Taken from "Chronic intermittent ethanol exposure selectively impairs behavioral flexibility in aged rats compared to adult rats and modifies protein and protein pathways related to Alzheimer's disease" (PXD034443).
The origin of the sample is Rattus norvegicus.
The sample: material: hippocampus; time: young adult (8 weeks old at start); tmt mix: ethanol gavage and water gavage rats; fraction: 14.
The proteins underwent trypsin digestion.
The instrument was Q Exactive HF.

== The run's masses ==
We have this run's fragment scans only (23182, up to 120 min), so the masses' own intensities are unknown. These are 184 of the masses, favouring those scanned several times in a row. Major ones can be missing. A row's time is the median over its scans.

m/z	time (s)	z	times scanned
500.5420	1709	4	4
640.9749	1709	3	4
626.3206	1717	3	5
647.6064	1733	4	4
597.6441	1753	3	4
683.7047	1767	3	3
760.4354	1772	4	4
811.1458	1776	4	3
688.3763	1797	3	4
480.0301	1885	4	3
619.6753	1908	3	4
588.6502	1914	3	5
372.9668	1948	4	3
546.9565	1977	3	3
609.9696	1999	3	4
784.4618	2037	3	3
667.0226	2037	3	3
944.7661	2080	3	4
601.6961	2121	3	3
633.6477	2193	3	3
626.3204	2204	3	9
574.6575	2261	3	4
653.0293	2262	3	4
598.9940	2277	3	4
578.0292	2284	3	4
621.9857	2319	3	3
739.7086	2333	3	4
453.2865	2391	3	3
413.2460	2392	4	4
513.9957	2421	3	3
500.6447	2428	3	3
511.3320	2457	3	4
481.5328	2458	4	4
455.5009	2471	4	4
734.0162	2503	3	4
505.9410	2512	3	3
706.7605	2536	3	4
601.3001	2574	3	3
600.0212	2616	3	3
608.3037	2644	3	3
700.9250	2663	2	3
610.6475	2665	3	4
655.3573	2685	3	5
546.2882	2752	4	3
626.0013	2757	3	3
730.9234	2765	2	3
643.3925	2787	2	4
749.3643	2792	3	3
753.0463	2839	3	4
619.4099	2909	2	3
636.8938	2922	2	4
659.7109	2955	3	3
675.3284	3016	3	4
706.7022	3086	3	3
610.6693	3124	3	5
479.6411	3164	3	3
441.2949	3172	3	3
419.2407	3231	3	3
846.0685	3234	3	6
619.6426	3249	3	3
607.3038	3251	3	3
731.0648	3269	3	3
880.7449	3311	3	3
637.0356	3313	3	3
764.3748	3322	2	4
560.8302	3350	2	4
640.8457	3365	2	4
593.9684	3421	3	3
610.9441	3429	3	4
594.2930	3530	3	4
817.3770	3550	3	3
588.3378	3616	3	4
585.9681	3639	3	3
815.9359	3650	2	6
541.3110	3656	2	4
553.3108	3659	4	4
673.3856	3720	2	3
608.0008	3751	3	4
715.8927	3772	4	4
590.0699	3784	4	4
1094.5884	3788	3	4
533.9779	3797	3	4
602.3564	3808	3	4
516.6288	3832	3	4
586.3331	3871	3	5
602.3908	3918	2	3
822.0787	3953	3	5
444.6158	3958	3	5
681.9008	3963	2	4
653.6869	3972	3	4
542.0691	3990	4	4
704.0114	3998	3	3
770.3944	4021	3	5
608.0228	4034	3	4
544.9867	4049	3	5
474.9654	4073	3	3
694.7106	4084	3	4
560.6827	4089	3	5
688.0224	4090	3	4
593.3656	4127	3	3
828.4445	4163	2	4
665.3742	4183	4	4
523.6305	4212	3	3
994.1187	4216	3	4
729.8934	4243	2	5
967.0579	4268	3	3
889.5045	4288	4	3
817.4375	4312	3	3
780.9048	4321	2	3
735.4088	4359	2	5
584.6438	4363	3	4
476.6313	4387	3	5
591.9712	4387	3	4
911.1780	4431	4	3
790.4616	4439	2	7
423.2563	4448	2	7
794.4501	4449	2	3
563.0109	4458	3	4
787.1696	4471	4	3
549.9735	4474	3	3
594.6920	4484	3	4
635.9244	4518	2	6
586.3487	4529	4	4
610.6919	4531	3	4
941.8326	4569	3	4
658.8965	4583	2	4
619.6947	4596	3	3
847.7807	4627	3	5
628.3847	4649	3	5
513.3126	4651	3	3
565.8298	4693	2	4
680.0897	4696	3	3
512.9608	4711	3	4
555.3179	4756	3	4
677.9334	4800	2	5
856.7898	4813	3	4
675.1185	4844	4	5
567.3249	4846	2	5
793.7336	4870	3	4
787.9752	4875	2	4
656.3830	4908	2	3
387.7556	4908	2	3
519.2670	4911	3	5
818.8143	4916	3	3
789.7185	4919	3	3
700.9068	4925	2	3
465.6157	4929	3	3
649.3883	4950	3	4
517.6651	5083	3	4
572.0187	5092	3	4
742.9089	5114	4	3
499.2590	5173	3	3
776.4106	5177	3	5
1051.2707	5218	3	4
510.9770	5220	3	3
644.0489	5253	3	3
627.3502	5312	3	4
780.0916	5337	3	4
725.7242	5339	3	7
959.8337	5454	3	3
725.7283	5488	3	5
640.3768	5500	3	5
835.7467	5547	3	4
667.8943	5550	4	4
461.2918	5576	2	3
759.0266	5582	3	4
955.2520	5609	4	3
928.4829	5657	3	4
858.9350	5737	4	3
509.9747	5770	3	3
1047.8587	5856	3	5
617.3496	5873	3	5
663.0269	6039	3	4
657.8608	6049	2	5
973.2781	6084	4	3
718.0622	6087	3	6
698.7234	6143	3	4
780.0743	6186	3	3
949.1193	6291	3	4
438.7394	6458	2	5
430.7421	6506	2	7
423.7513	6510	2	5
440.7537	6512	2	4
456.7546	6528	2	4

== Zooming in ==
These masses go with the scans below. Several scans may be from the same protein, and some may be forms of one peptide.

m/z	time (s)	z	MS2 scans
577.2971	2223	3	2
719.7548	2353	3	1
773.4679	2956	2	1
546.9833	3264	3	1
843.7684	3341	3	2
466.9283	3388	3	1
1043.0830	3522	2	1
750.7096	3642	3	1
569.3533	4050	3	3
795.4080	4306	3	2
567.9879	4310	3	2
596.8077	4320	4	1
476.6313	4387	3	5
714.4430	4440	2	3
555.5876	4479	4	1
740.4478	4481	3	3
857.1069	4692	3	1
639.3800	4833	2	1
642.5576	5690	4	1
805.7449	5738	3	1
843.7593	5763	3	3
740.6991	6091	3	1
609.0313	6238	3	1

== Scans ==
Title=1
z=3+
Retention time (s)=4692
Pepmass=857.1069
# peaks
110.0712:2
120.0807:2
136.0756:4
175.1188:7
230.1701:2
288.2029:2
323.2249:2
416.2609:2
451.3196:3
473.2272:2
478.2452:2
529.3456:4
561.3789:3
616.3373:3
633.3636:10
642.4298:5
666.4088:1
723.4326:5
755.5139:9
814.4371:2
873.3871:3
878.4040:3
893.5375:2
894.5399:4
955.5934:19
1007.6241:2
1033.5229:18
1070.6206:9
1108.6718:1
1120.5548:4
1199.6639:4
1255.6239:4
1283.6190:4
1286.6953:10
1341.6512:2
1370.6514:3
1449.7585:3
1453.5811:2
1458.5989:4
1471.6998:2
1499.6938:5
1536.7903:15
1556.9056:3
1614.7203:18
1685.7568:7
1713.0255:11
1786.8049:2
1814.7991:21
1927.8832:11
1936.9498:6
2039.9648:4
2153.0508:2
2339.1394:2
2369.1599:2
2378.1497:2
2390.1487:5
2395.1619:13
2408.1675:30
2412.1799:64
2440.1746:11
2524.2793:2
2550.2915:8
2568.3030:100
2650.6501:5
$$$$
Ions assigned:
136.0756,immonium Y
175.1188,y1
288.2029,y2
416.2609,y3
529.3456,y4
616.3373,b3-NH3
633.3636,b3
642.4298,y5
755.5139,y6
814.4371,b5-NH3
955.5934,y8
1033.5229,b7
1070.6206,y9
1120.5548,b8
1199.6639,y10
1255.6239,a9
1283.6190,b9
1286.6953,y11
1370.6514,b10
1449.7585,y12
1471.6998,a11
1499.6938,b11
1536.7903,y13
1614.7203,b12
1685.7568,b13
1786.8049,a14
1814.7991,b14
1927.8832,b15
1936.9498,y17
2378.1497,b19-NH3
Call: (tmtpro)-GRDPTSDSYSEDAELLLQIR
Estimated confidence: secure, 99%
Source protein: SUMO-activating enzyme subunit 1 (Sae1, Q6AXQ0)

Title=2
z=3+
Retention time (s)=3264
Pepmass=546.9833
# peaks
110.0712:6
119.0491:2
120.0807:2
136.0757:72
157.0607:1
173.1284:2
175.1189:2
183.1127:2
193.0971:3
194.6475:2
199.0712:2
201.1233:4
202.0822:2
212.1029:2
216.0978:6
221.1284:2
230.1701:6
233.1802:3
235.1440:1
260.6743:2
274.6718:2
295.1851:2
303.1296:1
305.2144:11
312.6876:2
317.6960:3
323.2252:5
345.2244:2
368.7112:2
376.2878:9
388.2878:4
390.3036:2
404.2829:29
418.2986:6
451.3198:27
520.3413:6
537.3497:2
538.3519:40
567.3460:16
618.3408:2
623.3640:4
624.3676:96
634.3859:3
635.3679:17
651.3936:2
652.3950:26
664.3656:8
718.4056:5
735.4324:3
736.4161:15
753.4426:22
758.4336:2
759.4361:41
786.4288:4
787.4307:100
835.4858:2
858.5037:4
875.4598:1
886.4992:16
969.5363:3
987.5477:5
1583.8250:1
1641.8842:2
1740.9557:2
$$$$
Ions assigned:
136.0757,immonium Y
173.1284,int. VT-CO
183.1127,int. VT-H2O
201.1233,int. VT
202.0822,int. NS
216.0978,int. TN
260.6743,y2-H2O 2+
303.1296,int. TNS
305.2144,whole tag
317.6960,y3-H2O 2+
368.7112,y4-NH3 2+
376.2878,a1
404.2829,b1
451.3198,y1
520.3413,y2-H2O
538.3519,y2
567.3460,b2
624.3676,b3
634.3859,y3-H2O
635.3679,y3-NH3
652.3950,y3
735.4324,y4-H2O
736.4161,y4-NH3
753.4426,y4
759.4361,a4
787.4307,b4
835.4858,y5-NH3
858.5037,a5
886.4992,b5
969.5363,b6-H2O
987.5477,b6
Call: (tmtpro)-VYGYVTNSK(tmtpro)
Estimated confidence: secure, 99%
Source protein: Trafficking protein particle complex subunit 2-like protein (Trappc2l, B2RYU6)

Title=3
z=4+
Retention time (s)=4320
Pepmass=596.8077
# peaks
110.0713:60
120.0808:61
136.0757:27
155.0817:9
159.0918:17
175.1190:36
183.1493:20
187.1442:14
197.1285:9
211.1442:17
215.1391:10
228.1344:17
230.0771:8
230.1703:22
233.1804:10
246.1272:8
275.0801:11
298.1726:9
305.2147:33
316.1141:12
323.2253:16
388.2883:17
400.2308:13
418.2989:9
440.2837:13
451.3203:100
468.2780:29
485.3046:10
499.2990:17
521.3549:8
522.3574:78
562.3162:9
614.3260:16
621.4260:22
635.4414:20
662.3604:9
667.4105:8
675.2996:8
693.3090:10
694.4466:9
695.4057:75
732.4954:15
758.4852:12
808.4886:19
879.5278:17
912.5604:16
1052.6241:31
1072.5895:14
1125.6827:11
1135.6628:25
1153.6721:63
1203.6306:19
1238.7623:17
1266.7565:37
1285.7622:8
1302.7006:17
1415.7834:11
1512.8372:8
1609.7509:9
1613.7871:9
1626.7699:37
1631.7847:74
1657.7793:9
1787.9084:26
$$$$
Ions assigned:
136.0757,immonium Y
187.1442,a2
197.1285,b2-H2O
215.1391,b2
305.2147,whole tag
451.3203,y1
522.3574,y2
635.4414,y3
675.2996,b6-H2O
693.3090,b6
Call: LTYDEAVQAC(cam)LNDGAQIAK(tmtpro)
Estimated confidence: probable, 90%
Source protein: Hyaluronan and proteoglycan link protein 1 (Hapln1, P03994)

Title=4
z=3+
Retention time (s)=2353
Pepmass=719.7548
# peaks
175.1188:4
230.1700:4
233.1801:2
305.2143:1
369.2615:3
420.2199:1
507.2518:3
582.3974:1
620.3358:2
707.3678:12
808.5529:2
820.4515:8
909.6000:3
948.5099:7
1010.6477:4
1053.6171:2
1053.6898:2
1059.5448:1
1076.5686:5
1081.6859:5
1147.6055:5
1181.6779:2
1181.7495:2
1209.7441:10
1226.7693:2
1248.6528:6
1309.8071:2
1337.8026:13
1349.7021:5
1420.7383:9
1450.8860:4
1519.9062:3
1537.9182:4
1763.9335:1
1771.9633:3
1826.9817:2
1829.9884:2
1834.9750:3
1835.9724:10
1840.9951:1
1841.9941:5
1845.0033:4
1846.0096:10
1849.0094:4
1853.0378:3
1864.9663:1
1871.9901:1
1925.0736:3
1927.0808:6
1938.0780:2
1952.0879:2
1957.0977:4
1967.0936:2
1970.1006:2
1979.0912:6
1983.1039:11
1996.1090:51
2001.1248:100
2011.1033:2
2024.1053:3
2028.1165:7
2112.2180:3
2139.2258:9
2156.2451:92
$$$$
Ions assigned:
175.1188,y1
305.2143,whole tag
369.2615,b1 2+
420.2199,y4
507.2518,y5
620.3358,y6
707.3678,y7
808.5529,b2
820.4515,y8
909.6000,b3
948.5099,y9
1010.6477,b4
1053.6898,a5
1059.5448,y10-NH3
1076.5686,y10
1081.6859,b5
1147.6055,y11
1181.7495,a6
1209.7441,b6
1248.6528,y12
1309.8071,a7
1337.8026,b7
1349.7021,y13
1420.7383,y14
1450.8860,b8
1519.9062,b9-H2O
1537.9182,b9
Call: (tmtpro)-K(tmtpro)ATTAQQISLSSGTR
Estimated confidence: secure, 99%
Source protein: Splicing factor, arginine/serine-rich 14 (Predicted) (Sugp2, A6KA71)

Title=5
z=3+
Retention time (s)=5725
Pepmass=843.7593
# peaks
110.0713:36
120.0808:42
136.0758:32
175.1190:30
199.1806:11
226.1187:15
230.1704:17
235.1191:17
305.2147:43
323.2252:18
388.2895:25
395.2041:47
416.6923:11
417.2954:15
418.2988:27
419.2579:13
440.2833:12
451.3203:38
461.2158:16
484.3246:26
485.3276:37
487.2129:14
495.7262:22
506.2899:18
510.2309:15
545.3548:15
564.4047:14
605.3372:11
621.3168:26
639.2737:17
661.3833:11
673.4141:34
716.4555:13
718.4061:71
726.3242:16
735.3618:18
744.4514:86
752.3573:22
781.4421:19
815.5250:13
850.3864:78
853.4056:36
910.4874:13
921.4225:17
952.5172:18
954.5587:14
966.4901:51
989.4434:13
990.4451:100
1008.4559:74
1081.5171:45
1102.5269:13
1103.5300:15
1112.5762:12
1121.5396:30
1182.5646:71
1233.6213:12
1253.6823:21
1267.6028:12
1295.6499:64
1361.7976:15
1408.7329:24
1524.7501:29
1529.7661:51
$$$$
Ions assigned:
136.0758,immonium Y
175.1190,y1
305.2147,whole tag
395.2041,y3
419.2579,b2
506.2899,b3
510.2309,y4
621.3168,b4
639.2737,y5
735.3618,b5
752.3573,y6
850.3864,b6
853.4056,y7
921.4225,b7
966.4901,y8
990.4451,b8-H2O
1008.4559,b8
1081.5171,y9
1103.5300,b9-H2O
1121.5396,b9
1182.5646,y10
1295.6499,y11
1408.7329,y12
Call: (tmtpro)-GGSDNDASLIITDLTLEDYGR
Estimated confidence: secure, 99%
Source protein: Hyaluronan and proteoglycan link protein 1 (Hapln1, P03994)

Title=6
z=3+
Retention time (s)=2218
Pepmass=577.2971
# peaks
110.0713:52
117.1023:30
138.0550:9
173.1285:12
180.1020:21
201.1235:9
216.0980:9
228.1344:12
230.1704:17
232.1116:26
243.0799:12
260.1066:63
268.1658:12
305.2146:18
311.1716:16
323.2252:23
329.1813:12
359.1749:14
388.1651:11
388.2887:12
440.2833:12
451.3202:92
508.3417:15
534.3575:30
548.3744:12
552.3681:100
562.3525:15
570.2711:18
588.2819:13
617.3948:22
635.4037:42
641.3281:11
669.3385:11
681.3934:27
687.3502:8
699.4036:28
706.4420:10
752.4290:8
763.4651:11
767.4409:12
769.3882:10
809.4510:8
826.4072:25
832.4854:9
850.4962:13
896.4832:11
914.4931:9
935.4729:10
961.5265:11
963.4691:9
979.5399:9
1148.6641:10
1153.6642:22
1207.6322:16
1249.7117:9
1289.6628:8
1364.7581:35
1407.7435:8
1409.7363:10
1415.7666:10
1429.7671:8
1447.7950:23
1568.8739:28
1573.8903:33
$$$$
Ions assigned:
216.0980,int. SGA
232.1116,a2
260.1066,b2
305.2146,whole tag
311.1716,int. VQT-H2O
329.1813,int. VQT
359.1749,b3
388.1651,int. C(cam)VQ
451.3202,y1
534.3575,y2-H2O
552.3681,y2
570.2711,b5-H2O
588.2819,b5
635.4037,y3-CH4SO
669.3385,b6-H2O
681.3934,y3-H2O
687.3502,b6
699.4036,y3
706.4420,y4-CH4SO
752.4290,y4-H2O
763.4651,y5-CH4SO
809.4510,y5-H2O
850.4962,y6-CH4SO
896.4832,y6-H2O
914.4931,y6
979.5399,y7-CH4SO
Call: VC(cam)VQTVESGAM(ox)TK(tmtpro)
Estimated confidence: secure, 99%
Source protein: Isocitrate dehydrogenase [NADP], mitochondrial (Idh2, P56574)

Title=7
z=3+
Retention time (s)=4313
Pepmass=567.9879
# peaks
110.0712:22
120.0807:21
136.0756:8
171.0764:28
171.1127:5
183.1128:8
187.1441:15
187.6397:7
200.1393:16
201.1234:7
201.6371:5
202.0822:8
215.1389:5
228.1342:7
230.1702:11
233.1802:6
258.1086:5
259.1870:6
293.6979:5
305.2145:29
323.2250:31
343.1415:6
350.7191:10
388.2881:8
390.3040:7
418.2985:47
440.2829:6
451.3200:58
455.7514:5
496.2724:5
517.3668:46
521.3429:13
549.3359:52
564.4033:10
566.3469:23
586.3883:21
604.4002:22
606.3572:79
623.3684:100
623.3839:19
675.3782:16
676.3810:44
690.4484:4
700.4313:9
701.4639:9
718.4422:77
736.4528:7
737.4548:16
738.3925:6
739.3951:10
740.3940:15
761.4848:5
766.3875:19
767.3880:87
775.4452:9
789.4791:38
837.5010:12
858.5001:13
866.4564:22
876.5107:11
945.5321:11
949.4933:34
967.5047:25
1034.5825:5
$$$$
Ions assigned:
120.0807,immonium F
305.2145,whole tag
451.3200,y1
521.3429,a2
549.3359,b2
566.3469,y2
606.3572,b3
623.3684,y3
718.4422,y4-H2O
736.4528,y4
738.3925,a4
766.3875,b4
837.5010,y5
Call: (tmtpro)-PFGC(cam)VTLGDK(tmtpro)
Estimated confidence: secure, 99%
Source protein: CaM kinase-like vesicle-associated protein (Camkv, Q63092)

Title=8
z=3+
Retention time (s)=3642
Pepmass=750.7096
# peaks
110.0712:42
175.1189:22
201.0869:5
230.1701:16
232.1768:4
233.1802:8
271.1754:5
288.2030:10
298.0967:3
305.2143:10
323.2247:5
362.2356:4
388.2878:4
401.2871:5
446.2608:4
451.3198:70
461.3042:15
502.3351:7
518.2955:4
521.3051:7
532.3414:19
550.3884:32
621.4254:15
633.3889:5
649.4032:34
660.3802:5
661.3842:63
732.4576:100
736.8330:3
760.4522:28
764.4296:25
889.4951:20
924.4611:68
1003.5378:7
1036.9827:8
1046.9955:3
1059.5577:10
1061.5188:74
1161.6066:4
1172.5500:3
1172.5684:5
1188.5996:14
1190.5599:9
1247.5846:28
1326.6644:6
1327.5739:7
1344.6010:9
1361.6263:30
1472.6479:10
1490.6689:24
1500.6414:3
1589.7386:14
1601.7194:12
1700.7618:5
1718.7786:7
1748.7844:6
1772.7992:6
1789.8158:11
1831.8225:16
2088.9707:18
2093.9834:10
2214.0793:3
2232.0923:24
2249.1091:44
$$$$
Ions assigned:
110.0712,immonium H
175.1189,y1
201.0869,int. AE
271.1754,y2-NH3
288.2030,y2
298.0967,int. HC(cam)
305.2143,whole tag
362.2356,b1
401.2871,y3
461.3042,b2
502.3351,y4
532.3414,b3
633.3889,a4
649.4032,y5
661.3842,b4
732.4576,a5
736.8330,y12-H2O 2+
760.4522,b5
764.4296,y6
889.4951,b6
924.4611,y7
1003.5378,b7
1061.5188,y8
1172.5500,y9-H2O
1172.5684,b9-NH3
1190.5599,y9
1247.5846,y10
1326.6644,b10
1344.6010,y11-NH3
1361.6263,y11
1472.6479,y12-H2O
1490.6689,y12
1589.7386,y13
1601.7194,b12
1700.7618,y14-H2O
1718.7786,y14
1748.7844,b13
1772.7992,y15-NH3
1789.8158,y15
1831.8225,b14-H2O
Call: (tmtpro)-GVAEVENGEHC(cam)DFTILR
Estimated confidence: secure, 99%
Source protein: Septin-7 (Septin7, Q9WVC0)

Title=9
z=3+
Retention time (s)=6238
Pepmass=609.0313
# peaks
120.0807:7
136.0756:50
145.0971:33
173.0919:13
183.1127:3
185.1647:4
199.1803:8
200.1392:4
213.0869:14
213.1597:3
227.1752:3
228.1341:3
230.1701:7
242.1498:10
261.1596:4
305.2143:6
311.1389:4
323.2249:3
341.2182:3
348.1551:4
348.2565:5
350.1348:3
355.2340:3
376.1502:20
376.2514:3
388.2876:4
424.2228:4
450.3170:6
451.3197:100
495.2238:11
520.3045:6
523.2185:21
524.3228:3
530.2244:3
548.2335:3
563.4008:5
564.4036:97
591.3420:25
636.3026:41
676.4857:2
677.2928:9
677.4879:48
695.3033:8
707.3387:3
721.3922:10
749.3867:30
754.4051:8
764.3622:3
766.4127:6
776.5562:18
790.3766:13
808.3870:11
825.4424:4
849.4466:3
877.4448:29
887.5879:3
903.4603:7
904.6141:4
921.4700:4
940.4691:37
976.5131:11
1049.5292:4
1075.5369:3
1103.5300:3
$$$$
Ions assigned:
120.0807,immonium F
136.0756,immonium Y
145.0971,a2
173.0919,b2
185.1647,int. VL-CO
199.1803,int. LL-CO
200.1392,int. QV-CO
213.0869,int. PD
213.1597,int. VL
227.1752,int. LL
228.1341,int. QV
242.1498,a3
261.1596,int. FL
305.2143,whole tag
311.1389,int. YF
341.2182,int. LQV
355.2340,int. LLQ
376.1502,int. PDY
424.2228,int. YFL
451.3197,y1
523.2185,int. PDYF
530.2244,b5-H2O
548.2335,b5
564.4036,y2
636.3026,int. PDYFL
677.2928,b6-H2O
677.4879,y3
695.3033,b6
749.3867,int. PDYFLL
776.5562,y4
790.3766,b7-H2O
808.3870,b7
887.5879,y5-NH3
903.4603,b8-H2O
904.6141,y5
921.4700,b8
1049.5292,b9
Call: TAPDYFLLQVLLK(tmtpro)
Estimated confidence: secure, 99%
Source protein: SUMO-activating enzyme subunit 1 (Sae1, Q6AXQ0)

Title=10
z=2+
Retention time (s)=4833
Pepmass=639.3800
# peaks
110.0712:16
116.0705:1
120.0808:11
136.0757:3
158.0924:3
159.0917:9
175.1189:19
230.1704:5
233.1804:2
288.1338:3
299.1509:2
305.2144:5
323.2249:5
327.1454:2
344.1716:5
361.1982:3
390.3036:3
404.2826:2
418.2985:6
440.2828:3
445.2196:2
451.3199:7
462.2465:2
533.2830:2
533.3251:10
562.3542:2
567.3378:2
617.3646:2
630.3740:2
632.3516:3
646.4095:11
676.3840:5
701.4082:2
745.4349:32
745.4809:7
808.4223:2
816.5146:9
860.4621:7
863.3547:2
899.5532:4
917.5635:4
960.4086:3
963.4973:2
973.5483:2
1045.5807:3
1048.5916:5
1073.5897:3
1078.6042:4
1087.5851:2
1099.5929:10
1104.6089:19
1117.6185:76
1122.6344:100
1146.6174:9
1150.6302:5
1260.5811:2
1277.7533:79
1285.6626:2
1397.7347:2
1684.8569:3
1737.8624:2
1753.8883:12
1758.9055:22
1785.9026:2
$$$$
Ions assigned:
158.0924,y1-NH3
159.0917,immonium W
175.1189,y1
305.2144,whole tag
344.1716,y2-NH3
361.1982,y2
390.3036,a1
418.2985,b1
445.2196,y3-NH3
462.2465,y3
533.2830,y4
533.3251,b2
630.3740,parent-H2O 2+
632.3516,y5
646.4095,b3
745.4349,y6
745.4809,b4
816.5146,b5
860.4621,y7
899.5532,b6-H2O
917.5635,b6
1277.7533,parent
Call: (tmtpro)-LDLVATWR
Estimated confidence: secure, 99%
Source protein: Potassium voltage-gated channel subfamily KQT member 3 (Kcnq3, O88944)

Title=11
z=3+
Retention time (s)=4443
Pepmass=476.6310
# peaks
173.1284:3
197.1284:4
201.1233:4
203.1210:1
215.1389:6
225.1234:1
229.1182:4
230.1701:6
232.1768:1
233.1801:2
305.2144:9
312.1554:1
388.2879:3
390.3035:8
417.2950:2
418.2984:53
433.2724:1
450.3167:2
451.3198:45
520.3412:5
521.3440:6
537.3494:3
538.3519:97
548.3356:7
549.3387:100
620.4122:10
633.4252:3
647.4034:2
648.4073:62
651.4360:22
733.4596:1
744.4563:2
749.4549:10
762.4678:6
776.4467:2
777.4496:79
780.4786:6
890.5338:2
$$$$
Ions assigned:
173.1284,int. LS-CO
201.1233,int. LS
229.1182,int. VE
305.2144,whole tag
390.3035,a1
418.2984,b1
451.3198,y1
520.3412,y2-H2O
521.3440,a2
538.3519,y2
549.3387,b2
620.4122,a3
633.4252,y3-H2O
648.4073,b3
651.4360,y3
749.4549,a4
762.4678,y4-H2O
777.4496,b4
780.4786,y4
890.5338,b5
Call: (tmtpro)-LMVELSK(tmtpro)
Estimated confidence: secure, 98%
Source protein: T-complex protein 1 subunit epsilon (Cct5, Q68FQ0)

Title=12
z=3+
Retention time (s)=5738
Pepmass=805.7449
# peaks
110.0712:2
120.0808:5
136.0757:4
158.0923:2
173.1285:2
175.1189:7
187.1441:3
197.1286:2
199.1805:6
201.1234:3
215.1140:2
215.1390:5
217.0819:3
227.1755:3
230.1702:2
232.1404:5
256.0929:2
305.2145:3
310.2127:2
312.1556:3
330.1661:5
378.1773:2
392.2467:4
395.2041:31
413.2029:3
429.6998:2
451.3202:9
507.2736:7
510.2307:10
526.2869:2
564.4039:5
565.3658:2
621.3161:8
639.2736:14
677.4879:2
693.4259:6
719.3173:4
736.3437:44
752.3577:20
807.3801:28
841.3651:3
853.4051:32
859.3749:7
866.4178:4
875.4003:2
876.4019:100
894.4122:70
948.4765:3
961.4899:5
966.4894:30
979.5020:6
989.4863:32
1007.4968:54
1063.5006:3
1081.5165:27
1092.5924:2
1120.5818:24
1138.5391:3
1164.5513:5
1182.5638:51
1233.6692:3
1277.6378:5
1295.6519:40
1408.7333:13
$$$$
Against scan 5, the neutral mass is about 114.04 Da lighter. Recurring here: that scan's y5, y6, y7, y8, y9, y10, y11 and y12. Shifted by that mass: scan 5's b3 to 392.2467 (b1 here), b4 to 507.2736 (b2 here), b5 to 621.3161 (b3 here), b6 to 736.3437 (b4 here), b7 to 807.3801 (b5 here).
Ions assigned:
136.0757,immonium Y
158.0923,y1-NH3
173.1285,int. SL-CO
175.1189,y1
187.1441,int. IT-CO
197.1286,int. IT-H2O
199.1805,int. LI-CO
201.1234,int. SL
215.1140,y2-NH3
215.1390,int. IT
217.0819,int. TD
227.1755,int. LI
232.1404,y2
305.2145,whole tag
312.1556,int. ITD-H2O
330.1661,int. ITD
378.1773,y3-NH3
392.2467,b1
395.2041,y3
507.2736,b2
510.2307,y4
621.3161,b3
639.2736,y5
719.3173,b4-NH3
736.3437,b4
752.3577,y6
807.3801,b5
853.4051,y7
866.4178,a6
876.4019,b6-H2O
894.4122,b6
948.4765,y8-H2O
966.4894,y8
979.5020,a7
989.4863,b7-H2O
1007.4968,b7
1063.5006,y9-H2O
1081.5165,y9
1092.5924,a8
1120.5818,b8
1164.5513,y10-H2O
1182.5638,y10
1233.6692,b9
1277.6378,y11-H2O
1295.6519,y11
1408.7333,y12
Call: (tmtpro)-SDNDASLIITDLTLEDYGR
Estimated confidence: secure, 99%
Source protein: Hyaluronan and proteoglycan link protein 1 (Hapln1, P03994)

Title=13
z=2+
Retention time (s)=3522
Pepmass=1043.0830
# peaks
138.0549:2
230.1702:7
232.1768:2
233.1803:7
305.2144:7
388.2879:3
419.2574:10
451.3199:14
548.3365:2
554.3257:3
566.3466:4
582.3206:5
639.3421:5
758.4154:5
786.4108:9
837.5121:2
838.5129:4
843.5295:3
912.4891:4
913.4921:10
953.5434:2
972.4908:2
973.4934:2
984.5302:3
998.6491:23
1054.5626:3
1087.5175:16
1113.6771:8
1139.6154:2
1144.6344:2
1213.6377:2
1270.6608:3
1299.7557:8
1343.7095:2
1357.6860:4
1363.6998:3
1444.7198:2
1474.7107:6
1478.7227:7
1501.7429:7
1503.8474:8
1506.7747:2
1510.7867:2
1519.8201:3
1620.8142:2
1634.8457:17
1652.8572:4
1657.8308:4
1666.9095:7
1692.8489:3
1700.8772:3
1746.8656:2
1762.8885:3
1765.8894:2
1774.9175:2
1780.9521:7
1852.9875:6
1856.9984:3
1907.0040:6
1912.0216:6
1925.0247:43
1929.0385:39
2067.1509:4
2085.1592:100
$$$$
Ions assigned:
305.2144,whole tag
419.2574,b1
451.3199,y1
548.3365,y2-H2O
554.3257,a2
566.3466,y2
582.3206,b2
639.3421,b3
758.4154,a4
786.4108,b4
972.4908,b5
973.4934,b5 13C
998.6491,y3
1087.5175,b6
1113.6771,y4
1299.7557,y5
1503.8474,y7
1519.8201,b7
1634.8457,b8
1666.9095,y8
2085.1592,parent
Call: (tmtpro)-NYGFWDK(tmtpro)DK(tmtpro)
Estimated confidence: secure, 99%
Source protein: Hyaluronan and proteoglycan link protein 1 (Hapln1, P03994)

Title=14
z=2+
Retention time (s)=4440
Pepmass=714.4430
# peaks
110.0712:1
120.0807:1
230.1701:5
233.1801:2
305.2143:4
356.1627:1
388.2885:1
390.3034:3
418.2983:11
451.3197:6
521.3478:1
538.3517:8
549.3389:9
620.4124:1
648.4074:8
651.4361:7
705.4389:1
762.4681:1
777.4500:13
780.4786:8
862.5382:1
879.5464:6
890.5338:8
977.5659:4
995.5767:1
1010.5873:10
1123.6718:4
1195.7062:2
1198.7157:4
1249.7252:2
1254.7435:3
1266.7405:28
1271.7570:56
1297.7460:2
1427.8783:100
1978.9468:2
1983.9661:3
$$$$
The same neutral mass as scan 11, in a different charge state and at about the same time. Recurring here: scan 11's b2, b3, b4, b5, y1, y2, y3 and y4.
Ions assigned:
305.2143,whole tag
390.3034,a1
418.2983,b1
451.3197,y1
521.3478,a2
538.3517,y2
549.3389,b2
620.4124,a3
648.4074,b3
651.4361,y3
705.4389,parent-H2O 2+
762.4681,y4-H2O
777.4500,b4
780.4786,y4
862.5382,a5
879.5464,y5
890.5338,b5
977.5659,b6
1010.5873,y6
1427.8783,parent
Call: (tmtpro)-LMVELSK(tmtpro)
Estimated confidence: secure, 99%
Source protein: T-complex protein 1 subunit epsilon (Cct5, Q68FQ0)

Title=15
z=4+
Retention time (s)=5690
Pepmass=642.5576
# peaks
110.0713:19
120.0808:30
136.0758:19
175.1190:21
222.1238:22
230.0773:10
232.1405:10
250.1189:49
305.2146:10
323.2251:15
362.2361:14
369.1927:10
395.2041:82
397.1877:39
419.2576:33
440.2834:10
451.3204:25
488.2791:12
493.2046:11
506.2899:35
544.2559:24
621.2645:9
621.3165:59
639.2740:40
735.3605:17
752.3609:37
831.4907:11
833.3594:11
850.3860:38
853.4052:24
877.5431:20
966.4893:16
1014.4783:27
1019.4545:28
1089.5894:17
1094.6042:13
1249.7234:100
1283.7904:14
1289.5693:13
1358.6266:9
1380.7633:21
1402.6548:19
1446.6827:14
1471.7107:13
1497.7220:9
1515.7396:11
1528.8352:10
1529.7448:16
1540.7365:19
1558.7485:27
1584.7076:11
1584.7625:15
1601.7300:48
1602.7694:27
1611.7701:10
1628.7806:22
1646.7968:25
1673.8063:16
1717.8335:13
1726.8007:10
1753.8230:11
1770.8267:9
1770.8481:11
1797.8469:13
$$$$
Against scan 5, the neutral mass is about 37.95 Da heavier. The peaks in common include scan 5's b5, b6, y1, y3, y5, y6, y7 and y8. Shifted by that mass: that scan's y12 to 1446.6827.
Ions assigned:
136.0758,immonium Y
175.1190,y1
230.0773,int. DN
232.1405,y2
305.2146,whole tag
362.2361,b1
395.2041,y3
419.2576,b2
488.2791,b3-H2O
493.2046,y4-NH3
506.2899,b3
621.2645,y5-H2O
621.3165,b4
639.2740,y5
735.3605,b5
752.3609,y6
833.3594,b6-NH3
850.3860,b6
853.4052,y7
966.4893,y8
1446.6827,y12
1584.7076,b13-NH3
1601.7300,b13
1628.7806,y14-H2O
1646.7968,y14
1717.8335,y15
1797.8469,b15-H2O
Call: (tmtpro)-GGSDNDASLIITDLTLEDYGR with a calcium ion in place of two protons (+37.947 Da); the site is not settled
Estimated confidence: probable, 90%
Source protein: Hyaluronan and proteoglycan link protein 1 (Hapln1, P03994)

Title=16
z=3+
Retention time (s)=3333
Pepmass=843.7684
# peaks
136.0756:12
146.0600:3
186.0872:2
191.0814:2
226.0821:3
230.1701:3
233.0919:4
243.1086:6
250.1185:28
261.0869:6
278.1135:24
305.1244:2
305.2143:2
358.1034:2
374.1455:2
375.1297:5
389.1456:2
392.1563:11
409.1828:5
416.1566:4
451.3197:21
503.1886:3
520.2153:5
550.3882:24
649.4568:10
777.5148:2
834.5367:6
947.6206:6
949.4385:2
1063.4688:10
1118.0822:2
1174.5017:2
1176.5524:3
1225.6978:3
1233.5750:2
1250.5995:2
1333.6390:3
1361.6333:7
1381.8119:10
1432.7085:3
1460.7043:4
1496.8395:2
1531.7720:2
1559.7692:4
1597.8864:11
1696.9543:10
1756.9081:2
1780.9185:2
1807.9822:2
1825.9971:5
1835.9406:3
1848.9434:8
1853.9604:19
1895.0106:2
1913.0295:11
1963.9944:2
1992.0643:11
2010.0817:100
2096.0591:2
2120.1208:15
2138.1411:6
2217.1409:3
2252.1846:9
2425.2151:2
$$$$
Ions assigned:
136.0756,immonium Y
186.0872,int. GQ
243.1086,int. NQ
250.1185,a2
261.0869,b2-NH3
278.1135,b2
305.2143,whole tag
374.1455,b3-H2O
375.1297,b3-NH3
392.1563,b3
451.3197,y1
503.1886,b4-NH3
520.2153,b4
550.3882,y2
649.4568,y3
777.5148,y4
834.5367,y5
947.6206,y6
1118.0822,y17-NH3 2+
1381.8119,y9
1496.8395,y10
1597.8864,y11
1696.9543,y12
1807.9822,y13-H2O
1825.9971,y13
1895.0106,y14-H2O
1913.0295,y14
1992.0643,y15-H2O
2010.0817,y15
2120.1208,y16-H2O
2138.1411,y16
2252.1846,y17
Call: NYNQPSEVTDRYDLGQVVK(tmtpro)
Estimated confidence: secure, 99%
Source protein: CaM kinase-like vesicle-associated protein (Camkv, Q63092)

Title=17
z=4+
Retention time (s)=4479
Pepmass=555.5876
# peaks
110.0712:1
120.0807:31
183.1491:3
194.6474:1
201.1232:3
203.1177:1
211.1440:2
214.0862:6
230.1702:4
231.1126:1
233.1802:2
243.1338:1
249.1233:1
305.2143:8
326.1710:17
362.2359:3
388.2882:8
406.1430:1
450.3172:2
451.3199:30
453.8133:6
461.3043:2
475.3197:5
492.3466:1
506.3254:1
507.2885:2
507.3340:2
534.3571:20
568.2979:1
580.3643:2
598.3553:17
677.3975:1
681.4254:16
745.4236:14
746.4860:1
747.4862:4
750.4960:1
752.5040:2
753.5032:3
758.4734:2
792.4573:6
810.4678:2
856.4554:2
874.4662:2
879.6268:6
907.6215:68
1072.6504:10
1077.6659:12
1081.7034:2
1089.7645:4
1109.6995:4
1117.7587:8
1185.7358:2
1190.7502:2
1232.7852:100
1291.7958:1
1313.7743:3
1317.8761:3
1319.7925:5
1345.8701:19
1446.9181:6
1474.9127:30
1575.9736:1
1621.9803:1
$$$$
Ions assigned:
120.0807,immonium F
183.1491,int. PL-CO
211.1440,int. PL
243.1338,int. IE
305.2143,whole tag
326.1710,int. PLD
362.2359,b1
451.3199,y1
475.3197,b2
534.3571,y2-CH4SO
568.2979,int. PLDIE
598.3553,y2
681.4254,y3-CH4SO
745.4236,y3
758.4734,int. K(tmtpro)PLD
810.4678,y4-CH4SO
856.4554,y4-H2O
874.4662,y4
879.6268,a3
907.6215,b3
1089.7645,a5
1117.7587,b5
1232.7852,b6
1317.8761,a7
1345.8701,b7
1446.9181,a8
1474.9127,b8
1621.9803,b9
Call: (tmtpro)-GLK(tmtpro)PLDIEFM(ox)K(tmtpro)
Estimated confidence: secure, 99%
Source protein: Septin-7 (Septin7, Q9WVC0)

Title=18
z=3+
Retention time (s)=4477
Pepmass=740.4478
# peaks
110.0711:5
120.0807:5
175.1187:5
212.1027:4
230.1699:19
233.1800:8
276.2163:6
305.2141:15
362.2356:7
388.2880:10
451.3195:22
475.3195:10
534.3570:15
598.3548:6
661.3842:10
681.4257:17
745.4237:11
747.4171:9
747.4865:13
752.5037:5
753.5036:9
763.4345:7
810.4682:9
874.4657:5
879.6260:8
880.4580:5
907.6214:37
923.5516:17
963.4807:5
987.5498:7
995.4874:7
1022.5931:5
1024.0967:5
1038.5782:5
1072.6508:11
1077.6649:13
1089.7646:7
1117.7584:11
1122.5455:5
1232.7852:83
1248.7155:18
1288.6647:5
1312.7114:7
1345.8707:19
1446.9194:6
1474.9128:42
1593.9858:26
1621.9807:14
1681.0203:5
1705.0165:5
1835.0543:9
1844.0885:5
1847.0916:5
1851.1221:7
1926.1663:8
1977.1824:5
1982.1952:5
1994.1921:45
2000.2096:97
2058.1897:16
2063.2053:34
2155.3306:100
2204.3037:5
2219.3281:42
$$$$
Same neutral mass as scan 17, at another charge and at about the same time. The peaks in common include that scan's b6, b7, b8, b9, y1, y2, y3 and y4.
Ions assigned:
120.0807,immonium F
305.2141,whole tag
362.2356,b1
451.3195,y1
475.3195,b2
534.3570,y2-CH4SO
598.3548,y2
681.4257,y3-CH4SO
745.4237,y3
810.4682,y4-CH4SO
874.4657,y4
879.6260,a3
907.6214,b3
923.5516,y5-CH4SO
987.5498,y5
1038.5782,y6-CH4SO
1089.7646,a5
1117.7584,b5
1232.7852,b6
1248.7155,y8-CH4SO
1312.7114,y8
1345.8707,b7
1446.9194,a8
1474.9128,b8
1593.9858,a9
1621.9807,b9
1681.0203,y9-CH4SO
1705.0165,b10-CH4SO
2219.3281,parent
Call: (tmtpro)-GLK(tmtpro)PLDIEFM(ox)K(tmtpro)
Estimated confidence: secure, 99%
Source protein: Septin-7 (Septin7, Q9WVC0)

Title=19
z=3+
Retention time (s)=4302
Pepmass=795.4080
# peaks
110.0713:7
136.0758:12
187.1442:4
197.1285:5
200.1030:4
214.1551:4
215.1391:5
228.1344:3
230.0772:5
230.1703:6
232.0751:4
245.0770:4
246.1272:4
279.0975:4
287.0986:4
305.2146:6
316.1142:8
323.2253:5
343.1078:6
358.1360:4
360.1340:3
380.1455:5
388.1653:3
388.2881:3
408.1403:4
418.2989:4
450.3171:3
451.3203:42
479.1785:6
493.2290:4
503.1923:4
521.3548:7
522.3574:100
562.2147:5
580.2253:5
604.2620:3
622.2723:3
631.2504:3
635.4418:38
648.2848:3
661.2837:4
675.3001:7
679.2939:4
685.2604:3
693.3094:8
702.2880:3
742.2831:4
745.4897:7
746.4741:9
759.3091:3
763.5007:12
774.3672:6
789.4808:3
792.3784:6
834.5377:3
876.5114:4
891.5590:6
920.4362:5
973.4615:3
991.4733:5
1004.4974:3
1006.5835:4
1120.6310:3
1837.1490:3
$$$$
The same neutral mass as scan 3, in a different charge state and at about the same time. Recurring here: scan 3's b2, b6, y1, y2 and y3.
Ions assigned:
136.0758,immonium Y
187.1442,a2
197.1285,b2-H2O
200.1030,int. QA
215.1391,b2
228.1344,int. VQ
230.0772,int. ND
232.0751,int. AC(cam)
245.0770,int. DE
279.0975,int. YD
287.0986,int. NDG
305.2146,whole tag
316.1142,int. DEA
358.1360,int. NDGA
360.1340,int. QAC(cam)
380.1455,int. TYD
388.1653,int. C(cam)LN
408.1403,int. YDE
451.3203,y1
479.1785,int. YDEA
493.2290,b4
503.1923,int. C(cam)LND
522.3574,y2
604.2620,b5-H2O
622.2723,b5
635.4418,y3
675.3001,b6-H2O
693.3094,b6
745.4897,y4-H2O
746.4741,y4-NH3
763.5007,y4
774.3672,b7-H2O
792.3784,b7
834.5377,y5
891.5590,y6
920.4362,b8
973.4615,b9-H2O
991.4733,b9
1006.5835,y7
1120.6310,y8
Call: LTYDEAVQAC(cam)LNDGAQIAK(tmtpro)
Estimated confidence: secure, 99%
Source protein: Hyaluronan and proteoglycan link protein 1 (Hapln1, P03994)

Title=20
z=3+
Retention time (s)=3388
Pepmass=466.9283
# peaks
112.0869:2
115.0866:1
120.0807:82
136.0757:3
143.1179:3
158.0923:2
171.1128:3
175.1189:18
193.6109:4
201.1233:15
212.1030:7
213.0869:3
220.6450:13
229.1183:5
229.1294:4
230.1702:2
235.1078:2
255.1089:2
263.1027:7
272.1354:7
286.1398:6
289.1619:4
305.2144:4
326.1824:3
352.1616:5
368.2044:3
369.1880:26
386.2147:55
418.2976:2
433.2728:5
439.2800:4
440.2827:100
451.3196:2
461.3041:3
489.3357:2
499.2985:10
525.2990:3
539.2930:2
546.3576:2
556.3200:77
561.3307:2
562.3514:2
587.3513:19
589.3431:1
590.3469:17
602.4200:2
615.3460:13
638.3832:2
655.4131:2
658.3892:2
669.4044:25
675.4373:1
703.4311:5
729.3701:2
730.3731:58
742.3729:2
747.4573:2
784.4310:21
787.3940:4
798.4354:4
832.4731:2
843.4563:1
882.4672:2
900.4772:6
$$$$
Ions assigned:
112.0869,immonium R-NH3
120.0807,immonium F
136.0757,immonium Y
143.1179,int. LG-CO
158.0923,y1-NH3
171.1128,int. LG
175.1189,y1
193.6109,y3 2+
201.1233,int. DL-CO
212.1030,int. PN
229.1183,int. DL
235.1078,int. FD-CO
263.1027,int. FD
272.1354,y2-NH3
286.1398,int. DLG
289.1619,y2
305.2144,whole tag
368.2044,y3-H2O
369.1880,y3-NH3
386.2147,y3
440.2827,a1
499.2985,y4
539.2930,y5-NH3
556.3200,y5
587.3513,a2
615.3460,b2
669.4044,y6
730.3731,b3
784.4310,y7
843.4563,b4
882.4672,b5-H2O
900.4772,b5
Call: (tmtpro)-YFDLGLPNR
Estimated confidence: secure, 99%
Source protein: Isocitrate dehydrogenase [NADP], mitochondrial (Idh2, P56574)

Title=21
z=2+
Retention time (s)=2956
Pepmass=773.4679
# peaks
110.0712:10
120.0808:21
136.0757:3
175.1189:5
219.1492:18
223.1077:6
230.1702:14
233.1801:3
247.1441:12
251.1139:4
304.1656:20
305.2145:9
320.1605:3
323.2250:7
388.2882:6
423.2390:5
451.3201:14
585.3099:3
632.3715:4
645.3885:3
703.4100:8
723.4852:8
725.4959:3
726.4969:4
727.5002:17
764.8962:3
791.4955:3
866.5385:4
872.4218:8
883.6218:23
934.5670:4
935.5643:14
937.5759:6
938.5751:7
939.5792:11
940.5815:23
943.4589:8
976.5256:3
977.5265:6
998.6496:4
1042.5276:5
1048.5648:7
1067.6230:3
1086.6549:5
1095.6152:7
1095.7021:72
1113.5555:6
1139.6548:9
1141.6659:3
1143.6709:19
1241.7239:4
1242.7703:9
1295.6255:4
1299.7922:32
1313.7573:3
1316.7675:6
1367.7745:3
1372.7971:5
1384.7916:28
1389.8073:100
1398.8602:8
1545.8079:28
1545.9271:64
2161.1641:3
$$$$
Ions assigned:
120.0808,immonium F
219.1492,a2
247.1441,b2
304.1656,b3
305.2145,whole tag
451.3201,y1
645.3885,int. PDK(tmtpro)
883.6218,y2
998.6496,y3
1067.6230,a7
1095.6152,b7
1095.7021,y4
1242.7703,y5
1299.7922,y6
1398.8602,y7
1545.9271,parent
Call: FVGFPDK(tmtpro)K(tmtpro)
Estimated confidence: secure, 99%
Source protein: Hyaluronan and proteoglycan link protein 1 (Hapln1, P03994)

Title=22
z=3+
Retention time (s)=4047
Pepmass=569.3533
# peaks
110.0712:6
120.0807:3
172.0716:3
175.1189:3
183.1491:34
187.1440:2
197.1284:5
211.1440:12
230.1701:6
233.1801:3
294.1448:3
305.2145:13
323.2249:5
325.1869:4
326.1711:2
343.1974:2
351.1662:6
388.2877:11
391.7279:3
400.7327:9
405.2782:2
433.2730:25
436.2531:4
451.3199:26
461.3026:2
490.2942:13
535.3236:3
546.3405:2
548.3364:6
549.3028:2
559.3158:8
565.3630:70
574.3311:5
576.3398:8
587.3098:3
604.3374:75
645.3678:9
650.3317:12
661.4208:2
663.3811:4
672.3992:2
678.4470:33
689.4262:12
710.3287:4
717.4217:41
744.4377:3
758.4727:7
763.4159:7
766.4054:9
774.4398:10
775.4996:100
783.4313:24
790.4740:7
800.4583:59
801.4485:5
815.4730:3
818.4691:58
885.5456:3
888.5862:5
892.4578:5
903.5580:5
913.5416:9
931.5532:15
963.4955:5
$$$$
Ions assigned:
172.0716,int. GN
183.1491,int. LP-CO
211.1440,int. LP
305.2145,whole tag
325.1869,int. PLN
405.2782,a1
433.2730,b1
451.3199,y1
490.2942,b2
548.3364,y2-NH3
565.3630,y2
576.3398,a3
587.3098,b3-NH3
604.3374,b3
661.4208,y3-NH3
678.4470,y3
689.4262,a4
717.4217,b4
758.4727,y4-NH3
775.4996,y4
790.4740,a5
800.4583,b5-H2O
801.4485,b5-NH3
818.4691,b5
888.5862,y5
903.5580,a6
913.5416,b6-H2O
931.5532,b6
Call: (tmtpro)-QGNLTLPLNK(tmtpro)
Estimated confidence: secure, 99%
Source protein: NAD kinase 2, mitochondrial (Nadk2, Q1HCL7)

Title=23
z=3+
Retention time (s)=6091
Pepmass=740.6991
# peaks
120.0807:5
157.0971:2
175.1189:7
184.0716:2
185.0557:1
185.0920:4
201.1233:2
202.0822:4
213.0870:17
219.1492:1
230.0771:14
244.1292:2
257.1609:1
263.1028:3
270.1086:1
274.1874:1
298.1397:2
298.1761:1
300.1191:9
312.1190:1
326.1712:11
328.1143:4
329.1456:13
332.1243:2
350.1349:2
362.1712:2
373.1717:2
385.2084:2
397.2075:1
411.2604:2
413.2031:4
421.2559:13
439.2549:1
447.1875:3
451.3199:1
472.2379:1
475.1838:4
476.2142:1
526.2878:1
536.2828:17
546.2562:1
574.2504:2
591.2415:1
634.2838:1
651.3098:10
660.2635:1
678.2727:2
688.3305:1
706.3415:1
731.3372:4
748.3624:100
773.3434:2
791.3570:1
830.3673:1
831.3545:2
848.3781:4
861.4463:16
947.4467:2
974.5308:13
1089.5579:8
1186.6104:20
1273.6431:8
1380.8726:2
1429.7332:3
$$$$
Ions assigned:
120.0807,immonium F
157.0971,int. GV
175.1189,y1
185.0920,int. SP
201.1233,int. SL
202.0822,a2
213.0870,int. PD
230.0771,b2
244.1292,int. GVS
257.1609,y2-NH3
263.1028,int. FD
274.1874,y2
300.1191,int. SPD
312.1190,b3-NH3
326.1712,int. PDL
328.1143,int. PDD
329.1456,b3
332.1243,int. FDS-H2O
350.1349,int. FDS
362.1712,int. DVF
373.1717,int. DSLG
413.2031,int. SPDL
421.2559,y3
439.2549,int. PDLL
475.1838,int. PDDF
476.2142,b4
536.2828,y4
574.2504,int. PDDFV
591.2415,b5
634.2838,y5-NH3
651.3098,y5
660.2635,b6-H2O
678.2727,b6
731.3372,y6-NH3
748.3624,y6
773.3434,b7-H2O
791.3570,b7
830.3673,b8-H2O
831.3545,b8-NH3
848.3781,b8
861.4463,y7
947.4467,b9
974.5308,y8
1089.5579,y9
1186.6104,y10
1273.6431,y11
1429.7332,y13
Call: NDVFDSLGVSPDLLPDDFVR
Estimated confidence: secure, 99%
Source protein: SUMO-activating enzyme subunit 1 (Sae1, Q6AXQ0)

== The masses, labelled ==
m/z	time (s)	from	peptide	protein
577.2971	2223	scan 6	VC(cam)VQTVESGAM(ox)TK(tmtpro)	Idh2
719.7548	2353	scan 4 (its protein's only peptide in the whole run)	(tmtpro)-K(tmtpro)ATTAQQISLSSGTR	Sugp2 (rests on one peptide)
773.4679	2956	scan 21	FVGFPDK(tmtpro)K(tmtpro)	Hapln1
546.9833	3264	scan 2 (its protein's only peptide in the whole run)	(tmtpro)-VYGYVTNSK(tmtpro)	Trappc2l (rests on one peptide)
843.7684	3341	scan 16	NYNQPSEVTDRYDLGQVVK(tmtpro)	Camkv
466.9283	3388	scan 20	(tmtpro)-YFDLGLPNR	Idh2
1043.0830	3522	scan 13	(tmtpro)-NYGFWDK(tmtpro)DK(tmtpro)	Hapln1
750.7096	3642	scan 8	(tmtpro)-GVAEVENGEHC(cam)DFTILR	Septin7
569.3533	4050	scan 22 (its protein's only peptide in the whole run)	(tmtpro)-QGNLTLPLNK(tmtpro)	Nadk2 (rests on one peptide)
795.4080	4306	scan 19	LTYDEAVQAC(cam)LNDGAQIAK(tmtpro)	Hapln1
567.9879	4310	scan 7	(tmtpro)-PFGC(cam)VTLGDK(tmtpro)	Camkv
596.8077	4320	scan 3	LTYDEAVQAC(cam)LNDGAQIAK(tmtpro)	Hapln1
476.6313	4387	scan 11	(tmtpro)-LMVELSK(tmtpro)	Cct5
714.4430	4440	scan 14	(tmtpro)-LMVELSK(tmtpro)	Cct5
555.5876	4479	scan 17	(tmtpro)-GLK(tmtpro)PLDIEFM(ox)K(tmtpro)	Septin7
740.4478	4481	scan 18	(tmtpro)-GLK(tmtpro)PLDIEFM(ox)K(tmtpro)	Septin7
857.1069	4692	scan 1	(tmtpro)-GRDPTSDSYSEDAELLLQIR	Sae1
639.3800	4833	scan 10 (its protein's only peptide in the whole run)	(tmtpro)-LDLVATWR	Kcnq3 (rests on one peptide)
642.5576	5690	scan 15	(tmtpro)-GGSDNDASLIITDLTLEDYGR and a calcium ion in place of two protons (+37.947 Da), position not fixed by the fragments	Hapln1
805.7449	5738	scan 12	(tmtpro)-SDNDASLIITDLTLEDYGR	Hapln1
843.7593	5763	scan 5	(tmtpro)-GGSDNDASLIITDLTLEDYGR	Hapln1
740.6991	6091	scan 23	NDVFDSLGVSPDLLPDDFVR	Sae1
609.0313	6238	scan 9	TAPDYFLLQVLLK(tmtpro)	Sae1

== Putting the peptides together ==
- Scans 1, 9 and 23: 3 peptides of SUMO-activating enzyme subunit 1 (Sae1, Q6AXQ0). These scans cover residues 239-251 and 257-296 of its 349 residues.
- Scans 3, 5, 12, 13, 15, 19 and 21: 5 peptides of Hyaluronan and proteoglycan link protein 1 (Hapln1, P03994). These scans cover residues 116-136, 237-245, 270-288 and 334-341 of its 354 residues.
- Scans 6 and 20: 2 peptides of Isocitrate dehydrogenase [NADP], mitochondrial (Idh2, P56574). These scans cover residues 81-89 and 401-413 of its 452 residues.
- Scans 7 and 16: 2 peptides of CaM kinase-like vesicle-associated protein (Camkv, Q63092). These scans cover residues 2-11 and 13-31 of its 504 residues.
- Scans 8, 17 and 18: 2 peptides of Septin-7 (Septin7, Q9WVC0). These scans cover residues 170-180 and 269-285 of its 436 residues.